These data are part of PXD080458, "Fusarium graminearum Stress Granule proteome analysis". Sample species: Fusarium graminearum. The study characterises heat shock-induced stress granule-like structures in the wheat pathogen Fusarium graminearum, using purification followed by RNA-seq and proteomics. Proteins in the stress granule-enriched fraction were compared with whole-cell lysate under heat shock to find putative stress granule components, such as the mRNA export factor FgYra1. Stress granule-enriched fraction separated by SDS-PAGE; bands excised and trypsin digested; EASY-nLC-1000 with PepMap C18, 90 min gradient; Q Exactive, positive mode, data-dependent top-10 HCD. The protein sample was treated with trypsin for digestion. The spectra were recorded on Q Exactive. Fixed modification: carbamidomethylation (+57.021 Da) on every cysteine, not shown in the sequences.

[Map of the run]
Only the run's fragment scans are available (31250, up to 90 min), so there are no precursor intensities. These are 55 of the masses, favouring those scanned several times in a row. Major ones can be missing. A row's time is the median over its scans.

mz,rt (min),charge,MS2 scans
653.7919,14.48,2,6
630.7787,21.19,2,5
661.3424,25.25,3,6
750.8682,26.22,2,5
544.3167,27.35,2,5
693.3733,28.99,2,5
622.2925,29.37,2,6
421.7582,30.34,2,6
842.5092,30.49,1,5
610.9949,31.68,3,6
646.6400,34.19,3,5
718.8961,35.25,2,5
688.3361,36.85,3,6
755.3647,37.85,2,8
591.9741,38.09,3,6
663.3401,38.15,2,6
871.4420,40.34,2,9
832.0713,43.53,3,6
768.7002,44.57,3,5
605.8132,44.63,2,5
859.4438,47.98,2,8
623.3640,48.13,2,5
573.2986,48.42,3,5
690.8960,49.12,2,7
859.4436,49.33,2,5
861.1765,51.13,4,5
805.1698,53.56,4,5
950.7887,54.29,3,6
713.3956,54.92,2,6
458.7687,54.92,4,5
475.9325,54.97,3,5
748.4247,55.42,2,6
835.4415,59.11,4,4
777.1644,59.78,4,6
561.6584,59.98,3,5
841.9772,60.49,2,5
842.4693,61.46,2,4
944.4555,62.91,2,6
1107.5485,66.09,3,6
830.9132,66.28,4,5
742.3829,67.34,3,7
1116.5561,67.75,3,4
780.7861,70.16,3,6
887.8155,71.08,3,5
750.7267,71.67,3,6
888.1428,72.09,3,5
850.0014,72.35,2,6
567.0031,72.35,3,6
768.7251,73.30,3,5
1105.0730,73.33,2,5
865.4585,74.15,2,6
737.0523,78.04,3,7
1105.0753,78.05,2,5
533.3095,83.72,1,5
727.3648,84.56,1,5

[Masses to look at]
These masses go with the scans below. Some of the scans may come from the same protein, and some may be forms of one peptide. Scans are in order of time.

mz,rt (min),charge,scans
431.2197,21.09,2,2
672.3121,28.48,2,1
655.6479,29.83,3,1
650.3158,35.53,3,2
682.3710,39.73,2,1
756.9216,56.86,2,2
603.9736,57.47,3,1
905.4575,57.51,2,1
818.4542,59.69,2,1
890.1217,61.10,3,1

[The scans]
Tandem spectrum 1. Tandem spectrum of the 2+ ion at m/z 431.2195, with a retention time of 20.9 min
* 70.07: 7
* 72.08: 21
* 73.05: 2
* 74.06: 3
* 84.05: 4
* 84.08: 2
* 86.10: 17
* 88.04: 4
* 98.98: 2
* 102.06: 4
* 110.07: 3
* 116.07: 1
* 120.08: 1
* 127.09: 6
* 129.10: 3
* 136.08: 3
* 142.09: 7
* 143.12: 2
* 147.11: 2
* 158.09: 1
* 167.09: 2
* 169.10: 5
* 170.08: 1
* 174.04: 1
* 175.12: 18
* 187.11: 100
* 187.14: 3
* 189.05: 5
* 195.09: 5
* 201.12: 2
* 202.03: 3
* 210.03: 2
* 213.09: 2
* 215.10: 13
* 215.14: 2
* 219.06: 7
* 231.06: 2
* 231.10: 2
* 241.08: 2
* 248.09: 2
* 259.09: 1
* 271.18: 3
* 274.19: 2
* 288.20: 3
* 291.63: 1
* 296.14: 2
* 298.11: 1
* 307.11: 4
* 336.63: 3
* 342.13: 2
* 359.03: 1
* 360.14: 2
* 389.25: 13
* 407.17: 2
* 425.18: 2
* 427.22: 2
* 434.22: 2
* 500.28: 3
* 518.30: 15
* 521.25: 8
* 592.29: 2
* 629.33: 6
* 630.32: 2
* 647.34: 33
Peak annotations: 175.12 = y1 +R, 288.20 = y2 +I, 389.25 = y3 +T, 518.30 = y4 +E, 647.34 = y5 +E, 215.10 = b2 +DV, 158.09 = y1-NH3, 271.18 = y2-NH3, 500.28 = y4-H2O, 629.33 = y5-H2O, 88.04 = a1, 187.11 = a2, 187.14 = internal TI-CO, 213.09 = internal ET-H2O, 215.14 = internal TI, 231.10 = internal ET, 241.08 = internal EE-H2O, 259.09 = internal EE, 342.13 = internal EET-H2O, 360.14 = internal EET, 72.08 = imm V, 74.06 = imm T, 84.05 = imm E-H2O, 86.10 = imm L/I, 102.06 = imm E
Plausible peptides:
1) DVEETIR - 99%
Protein: thioredoxin-dependent peroxiredoxin (FUG_LOCUS133070, A0A2H3GUK9, Gibberella zeae)

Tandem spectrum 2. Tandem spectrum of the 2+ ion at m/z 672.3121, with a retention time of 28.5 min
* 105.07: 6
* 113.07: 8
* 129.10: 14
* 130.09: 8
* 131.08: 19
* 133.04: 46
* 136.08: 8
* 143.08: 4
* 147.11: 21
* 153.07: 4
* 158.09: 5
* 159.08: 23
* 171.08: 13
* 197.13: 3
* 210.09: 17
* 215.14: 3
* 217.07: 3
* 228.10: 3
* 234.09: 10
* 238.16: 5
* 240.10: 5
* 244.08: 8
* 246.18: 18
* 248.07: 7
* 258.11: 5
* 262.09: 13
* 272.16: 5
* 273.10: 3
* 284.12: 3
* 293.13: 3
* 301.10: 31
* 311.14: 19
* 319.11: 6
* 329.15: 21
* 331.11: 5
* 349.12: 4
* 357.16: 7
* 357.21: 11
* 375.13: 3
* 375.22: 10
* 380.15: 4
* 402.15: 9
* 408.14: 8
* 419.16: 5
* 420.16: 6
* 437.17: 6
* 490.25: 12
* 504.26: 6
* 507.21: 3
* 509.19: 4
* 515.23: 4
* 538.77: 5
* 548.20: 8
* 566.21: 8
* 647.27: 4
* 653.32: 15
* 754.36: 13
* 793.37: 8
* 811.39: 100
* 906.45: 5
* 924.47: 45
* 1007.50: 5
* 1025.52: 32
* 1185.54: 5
Peak annotations: 147.11 = y1 +K, 246.18 = y2 +V, 375.22 = y3 +E, 490.25 = y4 +D, 653.32 = y5 +Y, 754.36 = y6 +T, 811.39 = y7 +G, 924.47 = y8 +L, 1025.52 = y9 +T, 1185.54 = y10 +C, 159.08 = b2 +AS, 319.11 = b3 +C, 420.16 = b4 +T, 129.10 = y1-H2O, 130.09 = y1-NH3, 357.21 = y3-H2O, 793.37 = y7-H2O, 906.45 = y8-H2O, 1007.50 = y9-H2O, 504.26 = y9-H2O 2+, 301.10 = b3-H2O, 402.15 = b4-H2O, 515.23 = b5-H2O, 131.08 = a2, 197.13 = internal TL-H2O, 215.14 = internal TL, 234.09 = internal CT-CO, 244.08 = internal CT-H2O, 248.07 = internal SC, 262.09 = internal CT, 272.16 = internal TLG, 331.11 = internal SCT-H2O, 349.12 = internal SCT, 380.15 = internal TYD, 437.17 = internal GTYD, 507.21 = internal YDEV, 509.19 = internal TYDE, 133.04 = imm C(cam), 136.08 = imm Y
Plausible peptides:
1) ASCTLGTYDEVK - 99%
Protein: Pre-rRNA-processing protein TSR2 (FUG_LOCUS55353, A0A4U9EFD7, Gibberella zeae)

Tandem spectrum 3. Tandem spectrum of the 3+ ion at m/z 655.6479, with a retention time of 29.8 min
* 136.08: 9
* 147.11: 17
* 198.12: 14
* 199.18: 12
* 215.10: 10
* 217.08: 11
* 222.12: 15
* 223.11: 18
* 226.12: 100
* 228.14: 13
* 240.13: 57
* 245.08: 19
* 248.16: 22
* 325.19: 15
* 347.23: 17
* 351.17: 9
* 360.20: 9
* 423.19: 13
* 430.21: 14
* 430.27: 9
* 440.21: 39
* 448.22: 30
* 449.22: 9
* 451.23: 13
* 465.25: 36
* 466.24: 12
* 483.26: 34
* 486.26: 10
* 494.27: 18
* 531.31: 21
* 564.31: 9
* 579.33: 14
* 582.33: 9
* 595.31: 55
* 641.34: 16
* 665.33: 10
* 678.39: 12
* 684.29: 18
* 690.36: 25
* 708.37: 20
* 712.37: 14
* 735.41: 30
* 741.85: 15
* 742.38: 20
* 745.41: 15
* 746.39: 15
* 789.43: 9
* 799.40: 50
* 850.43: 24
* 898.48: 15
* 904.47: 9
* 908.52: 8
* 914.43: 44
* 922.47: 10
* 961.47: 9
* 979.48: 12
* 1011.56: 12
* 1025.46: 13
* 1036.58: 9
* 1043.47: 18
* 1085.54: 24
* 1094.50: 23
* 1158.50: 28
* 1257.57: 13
Peak annotations: 147.11 = y1 +K, 248.16 = y2 +T, 347.23 = y3 +V, 494.27 = y4 +M[+15.9949], 595.31 = y5 +T, 742.38 = y6 +F, 799.40 = y7 +G, 914.43 = y8 +D, 1043.47 = y9 +E, 1158.50 = y10 +D, 1257.57 = y11 +V, 741.85 = y13 2+ +PQ, 483.26 = b4, 708.37 = b6 +PQ, 922.47 = b8 +VD, 430.27 = y4-CH4SO, 531.31 = y5-CH4SO, 735.41 = y7-CH4SO, 850.43 = y8-CH4SO, 979.48 = y9-CH4SO, 1025.46 = y9-H2O, 1094.50 = y10-CH4SO, 240.13 = b2-H2O, 465.25 = b4-H2O, 690.36 = b6-H2O, 789.43 = b7-H2O, 198.12 = internal PQ-CO, 215.10 = internal VD, 217.08 = internal DE-CO, 226.12 = internal PQ, 228.14 = internal QV, 245.08 = internal DE, 325.19 = internal PQV, 440.21 = internal PQVD, 451.23 = internal PQPQ, 684.29 = internal PQVDED
Plausible peptides:
1) EKPQPQVDEDGFTM[+15.9949]VTK - 99%
Protein: Pre-rRNA-processing protein TSR2 (FUG_LOCUS55353, A0A4U9EFD7, Gibberella zeae)

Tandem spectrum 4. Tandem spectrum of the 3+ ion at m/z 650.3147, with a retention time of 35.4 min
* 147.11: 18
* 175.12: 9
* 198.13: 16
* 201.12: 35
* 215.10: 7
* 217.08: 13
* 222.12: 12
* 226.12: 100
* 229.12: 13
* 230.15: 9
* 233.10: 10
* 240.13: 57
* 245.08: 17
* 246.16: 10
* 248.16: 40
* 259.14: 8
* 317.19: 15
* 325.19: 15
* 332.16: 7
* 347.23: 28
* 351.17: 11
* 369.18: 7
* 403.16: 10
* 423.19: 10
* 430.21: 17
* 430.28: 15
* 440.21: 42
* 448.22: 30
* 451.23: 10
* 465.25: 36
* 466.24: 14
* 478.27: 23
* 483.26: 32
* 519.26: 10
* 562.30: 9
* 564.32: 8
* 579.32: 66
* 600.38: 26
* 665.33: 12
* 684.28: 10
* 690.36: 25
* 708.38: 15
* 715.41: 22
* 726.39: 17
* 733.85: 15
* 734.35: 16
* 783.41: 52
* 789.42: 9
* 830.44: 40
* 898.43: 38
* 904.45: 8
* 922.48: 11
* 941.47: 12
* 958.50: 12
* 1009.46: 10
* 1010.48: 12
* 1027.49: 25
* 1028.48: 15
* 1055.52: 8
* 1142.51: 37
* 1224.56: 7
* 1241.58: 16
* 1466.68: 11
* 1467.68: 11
Relative to scan 3, the neutral mass is about 16.00 Da lighter. Shared peaks include scan 3's b4, b6, b8, y1, y2 and y3. Shifted by that mass: that scan's y4 to 478.27, y5 to 579.32, y6 to 726.39, y7 to 783.41, y8 to 898.43.
Peak annotations: 147.11 = y1 +K, 248.16 = y2 +T, 347.23 = y3 +V, 478.27 = y4 +M, 579.32 = y5 +T, 726.39 = y6 +F, 783.41 = y7 +G, 898.43 = y8 +D, 1027.49 = y9 +E, 1142.51 = y10 +D, 1241.58 = y11 +V, 1466.68 = y13 +PQ, 733.85 = y13 2+, 483.26 = b4, 708.38 = b6 +PQ, 922.48 = b8 +VD, 1009.46 = y9-H2O, 1224.56 = y11-NH3, 240.13 = b2-H2O, 465.25 = b4-H2O, 562.30 = b5-H2O, 690.36 = b6-H2O, 789.42 = b7-H2O, 904.45 = b8-H2O, 230.15 = a2, 198.13 = internal PQ-CO, 201.12 = internal VT, 215.10 = internal VD, 217.08 = internal DE-CO, 226.12 = internal PQ, 233.10 = internal TM, 245.08 = internal DE, 325.19 = internal PQV, 332.16 = internal TMV, 440.21 = internal PQVD, 451.23 = internal PQPQ, 684.28 = internal PQVDED, 734.35 = y13 2+ iso1, 1467.68 = y13 iso1
Plausible peptides:
1) EKPQPQVDEDGFTMVTK - 99%
Protein: Pre-rRNA-processing protein TSR2 (FUG_LOCUS55353, A0A4U9EFD7, Gibberella zeae)

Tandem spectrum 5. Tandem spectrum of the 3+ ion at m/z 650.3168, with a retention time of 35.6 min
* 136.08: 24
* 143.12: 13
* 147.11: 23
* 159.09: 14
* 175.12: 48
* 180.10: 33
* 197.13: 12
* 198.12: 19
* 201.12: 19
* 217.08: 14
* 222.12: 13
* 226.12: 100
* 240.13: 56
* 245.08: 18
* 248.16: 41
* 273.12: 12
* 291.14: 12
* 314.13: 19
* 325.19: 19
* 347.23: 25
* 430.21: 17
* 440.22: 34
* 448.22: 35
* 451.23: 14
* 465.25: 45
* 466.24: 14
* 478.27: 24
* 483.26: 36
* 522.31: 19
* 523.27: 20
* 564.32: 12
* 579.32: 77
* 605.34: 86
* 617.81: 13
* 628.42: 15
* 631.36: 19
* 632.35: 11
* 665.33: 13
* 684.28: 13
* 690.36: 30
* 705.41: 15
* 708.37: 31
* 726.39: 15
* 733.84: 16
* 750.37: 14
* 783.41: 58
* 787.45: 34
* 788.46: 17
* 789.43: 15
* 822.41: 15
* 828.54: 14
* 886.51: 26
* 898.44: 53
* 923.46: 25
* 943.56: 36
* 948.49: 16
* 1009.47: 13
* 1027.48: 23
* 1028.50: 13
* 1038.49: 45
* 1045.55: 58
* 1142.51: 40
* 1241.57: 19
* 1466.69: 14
Same precursor as scan 4 and at about the same time. Recurring here: scan 4's y6, y7, y8, y9, y10, y11, y13 and y13 2+.
Peak annotations: 147.11 = y1 +K, 248.16 = y2 +T, 347.23 = y3 +V, 478.27 = y4 +M, 579.32 = y5 +T, 726.39 = y6 +F, 783.41 = y7 +G, 898.44 = y8 +D, 1027.48 = y9 +E, 1142.51 = y10 +D, 1241.57 = y11 +V, 1466.69 = y13 +PQ, 733.84 = y13 2+, 483.26 = b4, 708.37 = b6 +PQ, 1009.47 = y9-H2O, 240.13 = b2-H2O, 465.25 = b4-H2O, 466.24 = b4-NH3, 690.36 = b6-H2O, 789.43 = b7-H2O, 325.19 = internal PQV, 440.22 = internal PQVD, 451.23 = internal PQPQ
Plausible peptides:
1) EKPQPQVDEDGFTMVTK - 99%
Protein: Pre-rRNA-processing protein TSR2 (FUG_LOCUS55353, A0A4U9EFD7, Gibberella zeae)

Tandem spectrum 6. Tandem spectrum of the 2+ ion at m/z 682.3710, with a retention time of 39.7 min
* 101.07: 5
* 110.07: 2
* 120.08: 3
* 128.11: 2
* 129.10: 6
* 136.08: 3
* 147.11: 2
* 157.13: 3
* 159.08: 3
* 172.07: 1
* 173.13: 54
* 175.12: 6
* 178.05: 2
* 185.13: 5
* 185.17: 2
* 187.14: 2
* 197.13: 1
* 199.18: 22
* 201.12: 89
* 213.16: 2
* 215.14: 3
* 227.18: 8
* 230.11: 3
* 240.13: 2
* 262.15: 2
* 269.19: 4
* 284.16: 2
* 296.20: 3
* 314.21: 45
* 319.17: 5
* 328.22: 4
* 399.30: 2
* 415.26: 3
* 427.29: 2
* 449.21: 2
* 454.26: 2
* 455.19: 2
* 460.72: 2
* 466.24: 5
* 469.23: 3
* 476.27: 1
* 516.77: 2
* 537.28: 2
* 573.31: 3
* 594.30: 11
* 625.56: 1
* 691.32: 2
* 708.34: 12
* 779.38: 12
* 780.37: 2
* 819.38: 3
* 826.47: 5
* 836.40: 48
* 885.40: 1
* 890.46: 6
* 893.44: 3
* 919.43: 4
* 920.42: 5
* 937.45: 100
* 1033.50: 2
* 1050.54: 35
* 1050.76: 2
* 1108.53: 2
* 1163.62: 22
Peak annotations: 175.12 = y1 +R, 262.15 = y2 +S, 319.17 = y3 +G, 466.24 = y4 +F, 537.28 = y5 +A, 594.30 = y6 +G, 708.34 = y7 +N, 779.38 = y8 +A, 836.40 = y9 +G, 937.45 = y10 +T, 469.23 = y10 2+, 1050.54 = y11 +I, 1163.62 = y12 +L, 201.12 = b2 +TV, 314.21 = b3 +L, 427.29 = b4 +I, 449.21 = y4-NH3, 691.32 = y7-NH3, 819.38 = y9-NH3, 919.43 = y10-H2O, 920.42 = y10-NH3, 460.72 = y10-NH3 2+, 1033.50 = y11-NH3, 516.77 = y11-H2O 2+, 573.31 = y12-H2O 2+, 296.20 = b3-H2O, 173.13 = a2, 399.30 = a4, 159.08 = internal TG, 172.07 = internal NG, 185.17 = internal VL-CO, 187.14 = internal IT-CO, 197.13 = internal IT-H2O, 199.18 = internal LI-CO, 213.16 = internal VL, 215.14 = internal IT, 227.18 = internal LI, 230.11 = internal TGA, 328.22 = internal LIT, 120.08 = imm F
Plausible peptides:
1) TVLITGANGAFGSR - 99%
Protein: Ww domain-containing oxidoreductase (FUG_LOCUS386925, A0A2H3H917, Gibberella zeae)

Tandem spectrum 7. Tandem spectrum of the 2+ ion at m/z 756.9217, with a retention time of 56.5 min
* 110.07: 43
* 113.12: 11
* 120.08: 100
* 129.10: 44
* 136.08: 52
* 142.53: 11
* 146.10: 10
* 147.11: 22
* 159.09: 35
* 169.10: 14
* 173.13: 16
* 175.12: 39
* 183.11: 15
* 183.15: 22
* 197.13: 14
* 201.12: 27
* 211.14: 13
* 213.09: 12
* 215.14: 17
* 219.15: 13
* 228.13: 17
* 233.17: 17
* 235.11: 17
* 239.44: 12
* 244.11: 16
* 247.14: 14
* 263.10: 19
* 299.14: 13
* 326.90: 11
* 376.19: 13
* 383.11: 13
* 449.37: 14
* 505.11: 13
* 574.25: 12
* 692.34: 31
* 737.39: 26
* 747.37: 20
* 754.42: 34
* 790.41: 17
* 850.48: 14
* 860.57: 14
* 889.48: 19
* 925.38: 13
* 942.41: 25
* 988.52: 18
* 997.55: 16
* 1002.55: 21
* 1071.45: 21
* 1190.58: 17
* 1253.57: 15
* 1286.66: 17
Peak annotations: -
Plausible peptides: unassigned

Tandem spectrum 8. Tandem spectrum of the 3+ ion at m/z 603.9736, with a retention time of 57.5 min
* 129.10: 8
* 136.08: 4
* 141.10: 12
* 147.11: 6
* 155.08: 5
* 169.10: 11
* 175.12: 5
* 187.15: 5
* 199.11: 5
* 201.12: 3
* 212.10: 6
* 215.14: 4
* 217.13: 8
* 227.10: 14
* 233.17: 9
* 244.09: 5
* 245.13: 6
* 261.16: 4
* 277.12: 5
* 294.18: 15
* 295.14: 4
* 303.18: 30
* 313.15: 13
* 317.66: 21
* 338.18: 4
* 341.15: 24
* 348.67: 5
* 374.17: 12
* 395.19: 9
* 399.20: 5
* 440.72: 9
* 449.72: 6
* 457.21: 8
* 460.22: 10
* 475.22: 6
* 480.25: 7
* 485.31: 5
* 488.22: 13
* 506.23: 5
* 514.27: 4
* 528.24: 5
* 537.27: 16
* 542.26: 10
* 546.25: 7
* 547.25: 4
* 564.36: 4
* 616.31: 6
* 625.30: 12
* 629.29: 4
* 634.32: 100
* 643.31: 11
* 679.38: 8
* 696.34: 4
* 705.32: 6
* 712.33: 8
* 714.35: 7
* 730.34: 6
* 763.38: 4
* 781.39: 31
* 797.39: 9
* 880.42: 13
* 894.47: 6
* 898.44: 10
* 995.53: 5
Peak annotations: 147.11 = y1 +K, 294.18 = y2 +F, 480.25 = y4 +GE, 537.27 = y5 +G, 634.32 = y6 +P, 317.66 = y6 2+, 781.39 = y7 +F, 894.47 = y8 +L, 995.53 = y9 +T, 169.10 = b2 +PA, 395.19 = b4 +PE, 542.26 = b5 +F, 643.31 = b6 +T, 714.35 = b7 +A, 129.10 = y1-H2O, 616.31 = y6-H2O, 763.38 = y7-H2O, 625.30 = b6-H2O, 696.34 = b7-H2O, 797.39 = b8-H2O, 898.44 = b9-H2O, 141.10 = a2, 514.27 = a5, 155.08 = internal PG, 187.15 = internal TL-CO, 199.11 = internal PE-CO, 212.10 = internal PGG, 215.14 = internal TL, 217.13 = internal FP-CO, 227.10 = internal PE, 233.17 = internal LF-CO, 244.09 = internal GGE, 245.13 = internal FP, 261.16 = internal LF, 277.12 = internal EF, 341.15 = internal PGGE, 374.17 = internal PEF, 475.22 = internal PEFT, 488.22 = internal PGGEF
Plausible peptides:
1) PAPEFTATTLFPGGEFK - 99%
Protein: thioredoxin-dependent peroxiredoxin (FUG_LOCUS133070, A0A2H3GUK9, Gibberella zeae)

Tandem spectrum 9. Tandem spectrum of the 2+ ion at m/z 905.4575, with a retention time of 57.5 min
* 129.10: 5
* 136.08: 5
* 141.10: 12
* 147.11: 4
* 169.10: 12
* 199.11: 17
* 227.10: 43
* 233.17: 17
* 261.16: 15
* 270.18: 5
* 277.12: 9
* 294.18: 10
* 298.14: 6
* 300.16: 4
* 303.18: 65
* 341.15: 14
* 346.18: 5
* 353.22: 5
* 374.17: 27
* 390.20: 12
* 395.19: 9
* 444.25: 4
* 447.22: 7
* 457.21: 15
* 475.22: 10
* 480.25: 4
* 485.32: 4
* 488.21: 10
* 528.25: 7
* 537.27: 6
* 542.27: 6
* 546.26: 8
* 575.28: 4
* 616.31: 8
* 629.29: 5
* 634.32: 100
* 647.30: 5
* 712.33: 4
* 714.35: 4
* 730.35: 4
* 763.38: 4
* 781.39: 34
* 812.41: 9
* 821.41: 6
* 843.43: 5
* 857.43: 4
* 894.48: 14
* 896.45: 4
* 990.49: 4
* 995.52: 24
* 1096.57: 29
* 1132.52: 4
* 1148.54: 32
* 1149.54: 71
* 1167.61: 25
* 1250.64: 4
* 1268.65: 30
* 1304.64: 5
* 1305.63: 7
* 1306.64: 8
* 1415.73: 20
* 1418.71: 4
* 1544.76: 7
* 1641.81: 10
Same neutral mass as scan 8, in a different charge state and at about the same time. The peaks in common include that scan's y1, y2, y4, y5, y6, y7, y8 and y9.
Peak annotations: 147.11 = y1 +K, 294.18 = y2 +F, 480.25 = y4 +GE, 537.27 = y5 +G, 634.32 = y6 +P, 781.39 = y7 +F, 894.48 = y8 +L, 995.52 = y9 +T, 1096.57 = y10 +T, 1167.61 = y11 +A, 1268.65 = y12 +T, 1415.73 = y13 +F, 1544.76 = y14 +E, 1641.81 = y15 +P, 821.41 = y15 2+, 169.10 = b2 +PA, 395.19 = b4 +PE, 542.27 = b5 +F, 714.35 = b7 +TA, 129.10 = y1-H2O, 616.31 = y6-H2O, 763.38 = y7-H2O, 1250.64 = y12-H2O, 812.41 = y15-H2O 2+, 141.10 = a2, 896.45 = precursor-H2O 2+, 199.11 = internal PE-CO, 227.10 = internal PE, 233.17 = internal LF-CO, 261.16 = internal LF, 277.12 = internal EF, 298.14 = internal APE, 341.15 = internal PGGE, 374.17 = internal PEF, 475.22 = internal PEFT, 647.30 = internal PEFTAT
Plausible peptides:
1) PAPEFTATTLFPGGEFK - 99%
Protein: thioredoxin-dependent peroxiredoxin (FUG_LOCUS133070, A0A2H3GUK9, Gibberella zeae)

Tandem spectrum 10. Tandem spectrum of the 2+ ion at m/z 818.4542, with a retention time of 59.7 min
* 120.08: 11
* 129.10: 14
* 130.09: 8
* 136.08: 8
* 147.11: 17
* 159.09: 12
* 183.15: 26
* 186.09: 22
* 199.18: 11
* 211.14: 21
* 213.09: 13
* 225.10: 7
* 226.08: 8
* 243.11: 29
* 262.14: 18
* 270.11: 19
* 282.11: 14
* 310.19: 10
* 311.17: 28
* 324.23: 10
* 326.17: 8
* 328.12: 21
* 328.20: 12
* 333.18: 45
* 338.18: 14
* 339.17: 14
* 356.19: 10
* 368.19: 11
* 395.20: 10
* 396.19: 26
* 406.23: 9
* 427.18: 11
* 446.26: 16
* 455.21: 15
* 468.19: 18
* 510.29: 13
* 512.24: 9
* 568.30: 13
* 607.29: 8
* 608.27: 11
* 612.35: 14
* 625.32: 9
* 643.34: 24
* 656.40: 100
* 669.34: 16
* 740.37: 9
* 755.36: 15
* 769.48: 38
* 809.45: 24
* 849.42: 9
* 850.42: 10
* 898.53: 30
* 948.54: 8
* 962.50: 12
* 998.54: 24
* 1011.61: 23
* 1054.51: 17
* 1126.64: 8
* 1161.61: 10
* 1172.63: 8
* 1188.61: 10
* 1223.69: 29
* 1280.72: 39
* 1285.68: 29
Peak annotations: 147.11 = y1 +K, 262.14 = y2 +D, 333.18 = y3 +A, 446.26 = y4 +I, 656.40 = y6 +PL, 769.48 = y7 +L, 898.53 = y8 +E, 1011.61 = y9 +L, 1126.64 = y10 +D, 1223.69 = y11 +P, 612.35 = y11 2+, 1280.72 = y12 +G, 186.09 = b2 +QG, 243.11 = b3 +G, 356.19 = b4 +L, 129.10 = y1-H2O, 130.09 = y1-NH3, 225.10 = b3-H2O, 226.08 = b3-NH3, 338.18 = b4-H2O, 339.17 = b4-NH3, 395.20 = b5-H2O, 396.19 = b5-NH3, 607.29 = b7-H2O, 608.27 = b7-NH3, 849.42 = b9-H2O, 962.50 = b10-H2O, 1172.63 = b12-H2O, 328.20 = a4, 809.45 = precursor-H2O 2+, 183.15 = internal LP-CO, 211.14 = internal LP, 213.09 = internal PD, 270.11 = internal GPD, 324.23 = internal LPL, 326.17 = internal PDL, 455.21 = internal PDLE, 510.29 = internal PLIAD, 568.30 = internal PDLEL, 850.42 = b9-H2O iso1
Plausible peptides:
1) QGGLGPDLELPLIADK - 99%
Protein: thioredoxin-dependent peroxiredoxin (FUG_LOCUS133070, A0A2H3GUK9, Gibberella zeae)

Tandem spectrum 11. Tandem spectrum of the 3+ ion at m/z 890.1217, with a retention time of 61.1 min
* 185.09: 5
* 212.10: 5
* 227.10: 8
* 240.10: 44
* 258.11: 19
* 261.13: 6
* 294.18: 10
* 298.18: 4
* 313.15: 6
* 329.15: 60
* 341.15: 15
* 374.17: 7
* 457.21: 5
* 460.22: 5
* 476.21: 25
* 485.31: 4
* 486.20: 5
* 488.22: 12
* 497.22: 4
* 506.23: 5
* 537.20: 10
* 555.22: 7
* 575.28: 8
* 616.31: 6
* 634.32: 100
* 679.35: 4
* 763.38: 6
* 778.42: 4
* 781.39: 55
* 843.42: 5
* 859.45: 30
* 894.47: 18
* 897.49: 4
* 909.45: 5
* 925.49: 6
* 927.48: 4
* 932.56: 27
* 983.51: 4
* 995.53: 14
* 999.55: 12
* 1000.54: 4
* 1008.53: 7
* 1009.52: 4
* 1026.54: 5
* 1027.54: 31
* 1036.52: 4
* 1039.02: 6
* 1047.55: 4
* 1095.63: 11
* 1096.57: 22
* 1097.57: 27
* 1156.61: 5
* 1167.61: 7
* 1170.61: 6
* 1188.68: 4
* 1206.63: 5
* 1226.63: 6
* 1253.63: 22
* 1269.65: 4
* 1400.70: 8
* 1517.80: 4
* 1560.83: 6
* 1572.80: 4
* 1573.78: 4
Relative to scan 9, the neutral mass is about 858.44 Da heavier. The peaks in common include scan 9's y2, y6, y7, y8, y9, y10 and y11. Moved by the same mass: that scan's b2 to 1027.54 (b9 here), b4 to 1253.63 (b11 here), b5 to 1400.70 (b12 here), b7 to 1572.80 (b14 here).
Peak annotations: 294.18 = y2 +FK, 634.32 = y6, 781.39 = y7 +F, 894.47 = y8 +L, 995.53 = y9 +T, 1096.57 = y10 +T, 1167.61 = y11 +A, 983.51 = y18 2+, 1170.61 = y21 2+ +FVQ, 258.11 = b2 +[+42.0106]-SQ, 329.15 = b3 +A, 476.21 = b4 +F, 575.28 = b5 +V, 859.45 = b7 +QR, 1027.54 = b9 +PA, 1253.63 = b11 +PE, 1400.70 = b12 +F, 1572.80 = b14 +TA, 616.31 = y6-H2O, 763.38 = y7-H2O, 1039.02 = y19-NH3 2+, 240.10 = b2-H2O, 1009.52 = b9-H2O, 999.55 = a9, 212.10 = internal PGG, 227.10 = internal PE, 341.15 = internal PGGE, 374.17 = internal PEF, 488.22 = internal PGGEF, 1097.57 = y10 iso1
Plausible peptides:
1) [+42.0106]-SQAFVQRPAPEFTATTLFPGGEFK - 99%
Protein: thioredoxin-dependent peroxiredoxin (FUG_LOCUS133070, A0A2H3GUK9, Gibberella zeae)

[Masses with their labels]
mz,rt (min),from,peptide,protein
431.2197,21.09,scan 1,DVEETIR,thioredoxin-dependent peroxiredoxin (A0A2H3GUK9)
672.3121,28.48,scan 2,ASCTLGTYDEVK,Pre-rRNA-processing protein TSR2 (A0A4U9EFD7)
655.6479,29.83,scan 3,EKPQPQVDEDGFTM[+15.9949]VTK,Pre-rRNA-processing protein TSR2 (A0A4U9EFD7)
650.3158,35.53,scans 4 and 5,EKPQPQVDEDGFTMVTK,Pre-rRNA-processing protein TSR2 (A0A4U9EFD7)
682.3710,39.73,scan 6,TVLITGANGAFGSR,Ww domain-containing oxidoreductase (A0A2H3H917)
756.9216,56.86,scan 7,not assigned,-
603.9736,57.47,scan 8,PAPEFTATTLFPGGEFK,thioredoxin-dependent peroxiredoxin (A0A2H3GUK9)
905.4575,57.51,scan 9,PAPEFTATTLFPGGEFK,thioredoxin-dependent peroxiredoxin (A0A2H3GUK9)
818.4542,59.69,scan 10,QGGLGPDLELPLIADK,thioredoxin-dependent peroxiredoxin (A0A2H3GUK9)
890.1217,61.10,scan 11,[+42.0106]-SQAFVQRPAPEFTATTLFPGGEFK,thioredoxin-dependent peroxiredoxin (A0A2H3GUK9)

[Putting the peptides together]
- Scans 1, 8, 9, 10 and 11: 4 peptides of thioredoxin-dependent peroxiredoxin (FUG_LOCUS133070, A0A2H3GUK9, Gibberella zeae). These scans cover residues 2-25, 92-107 and 151-157 of its 212 residues.
- Scans 2, 3, 4 and 5: 2 peptides of Pre-rRNA-processing protein TSR2 (FUG_LOCUS55353, A0A4U9EFD7, Gibberella zeae). These scans cover residues 144-155 and 213-229 of its 232 residues.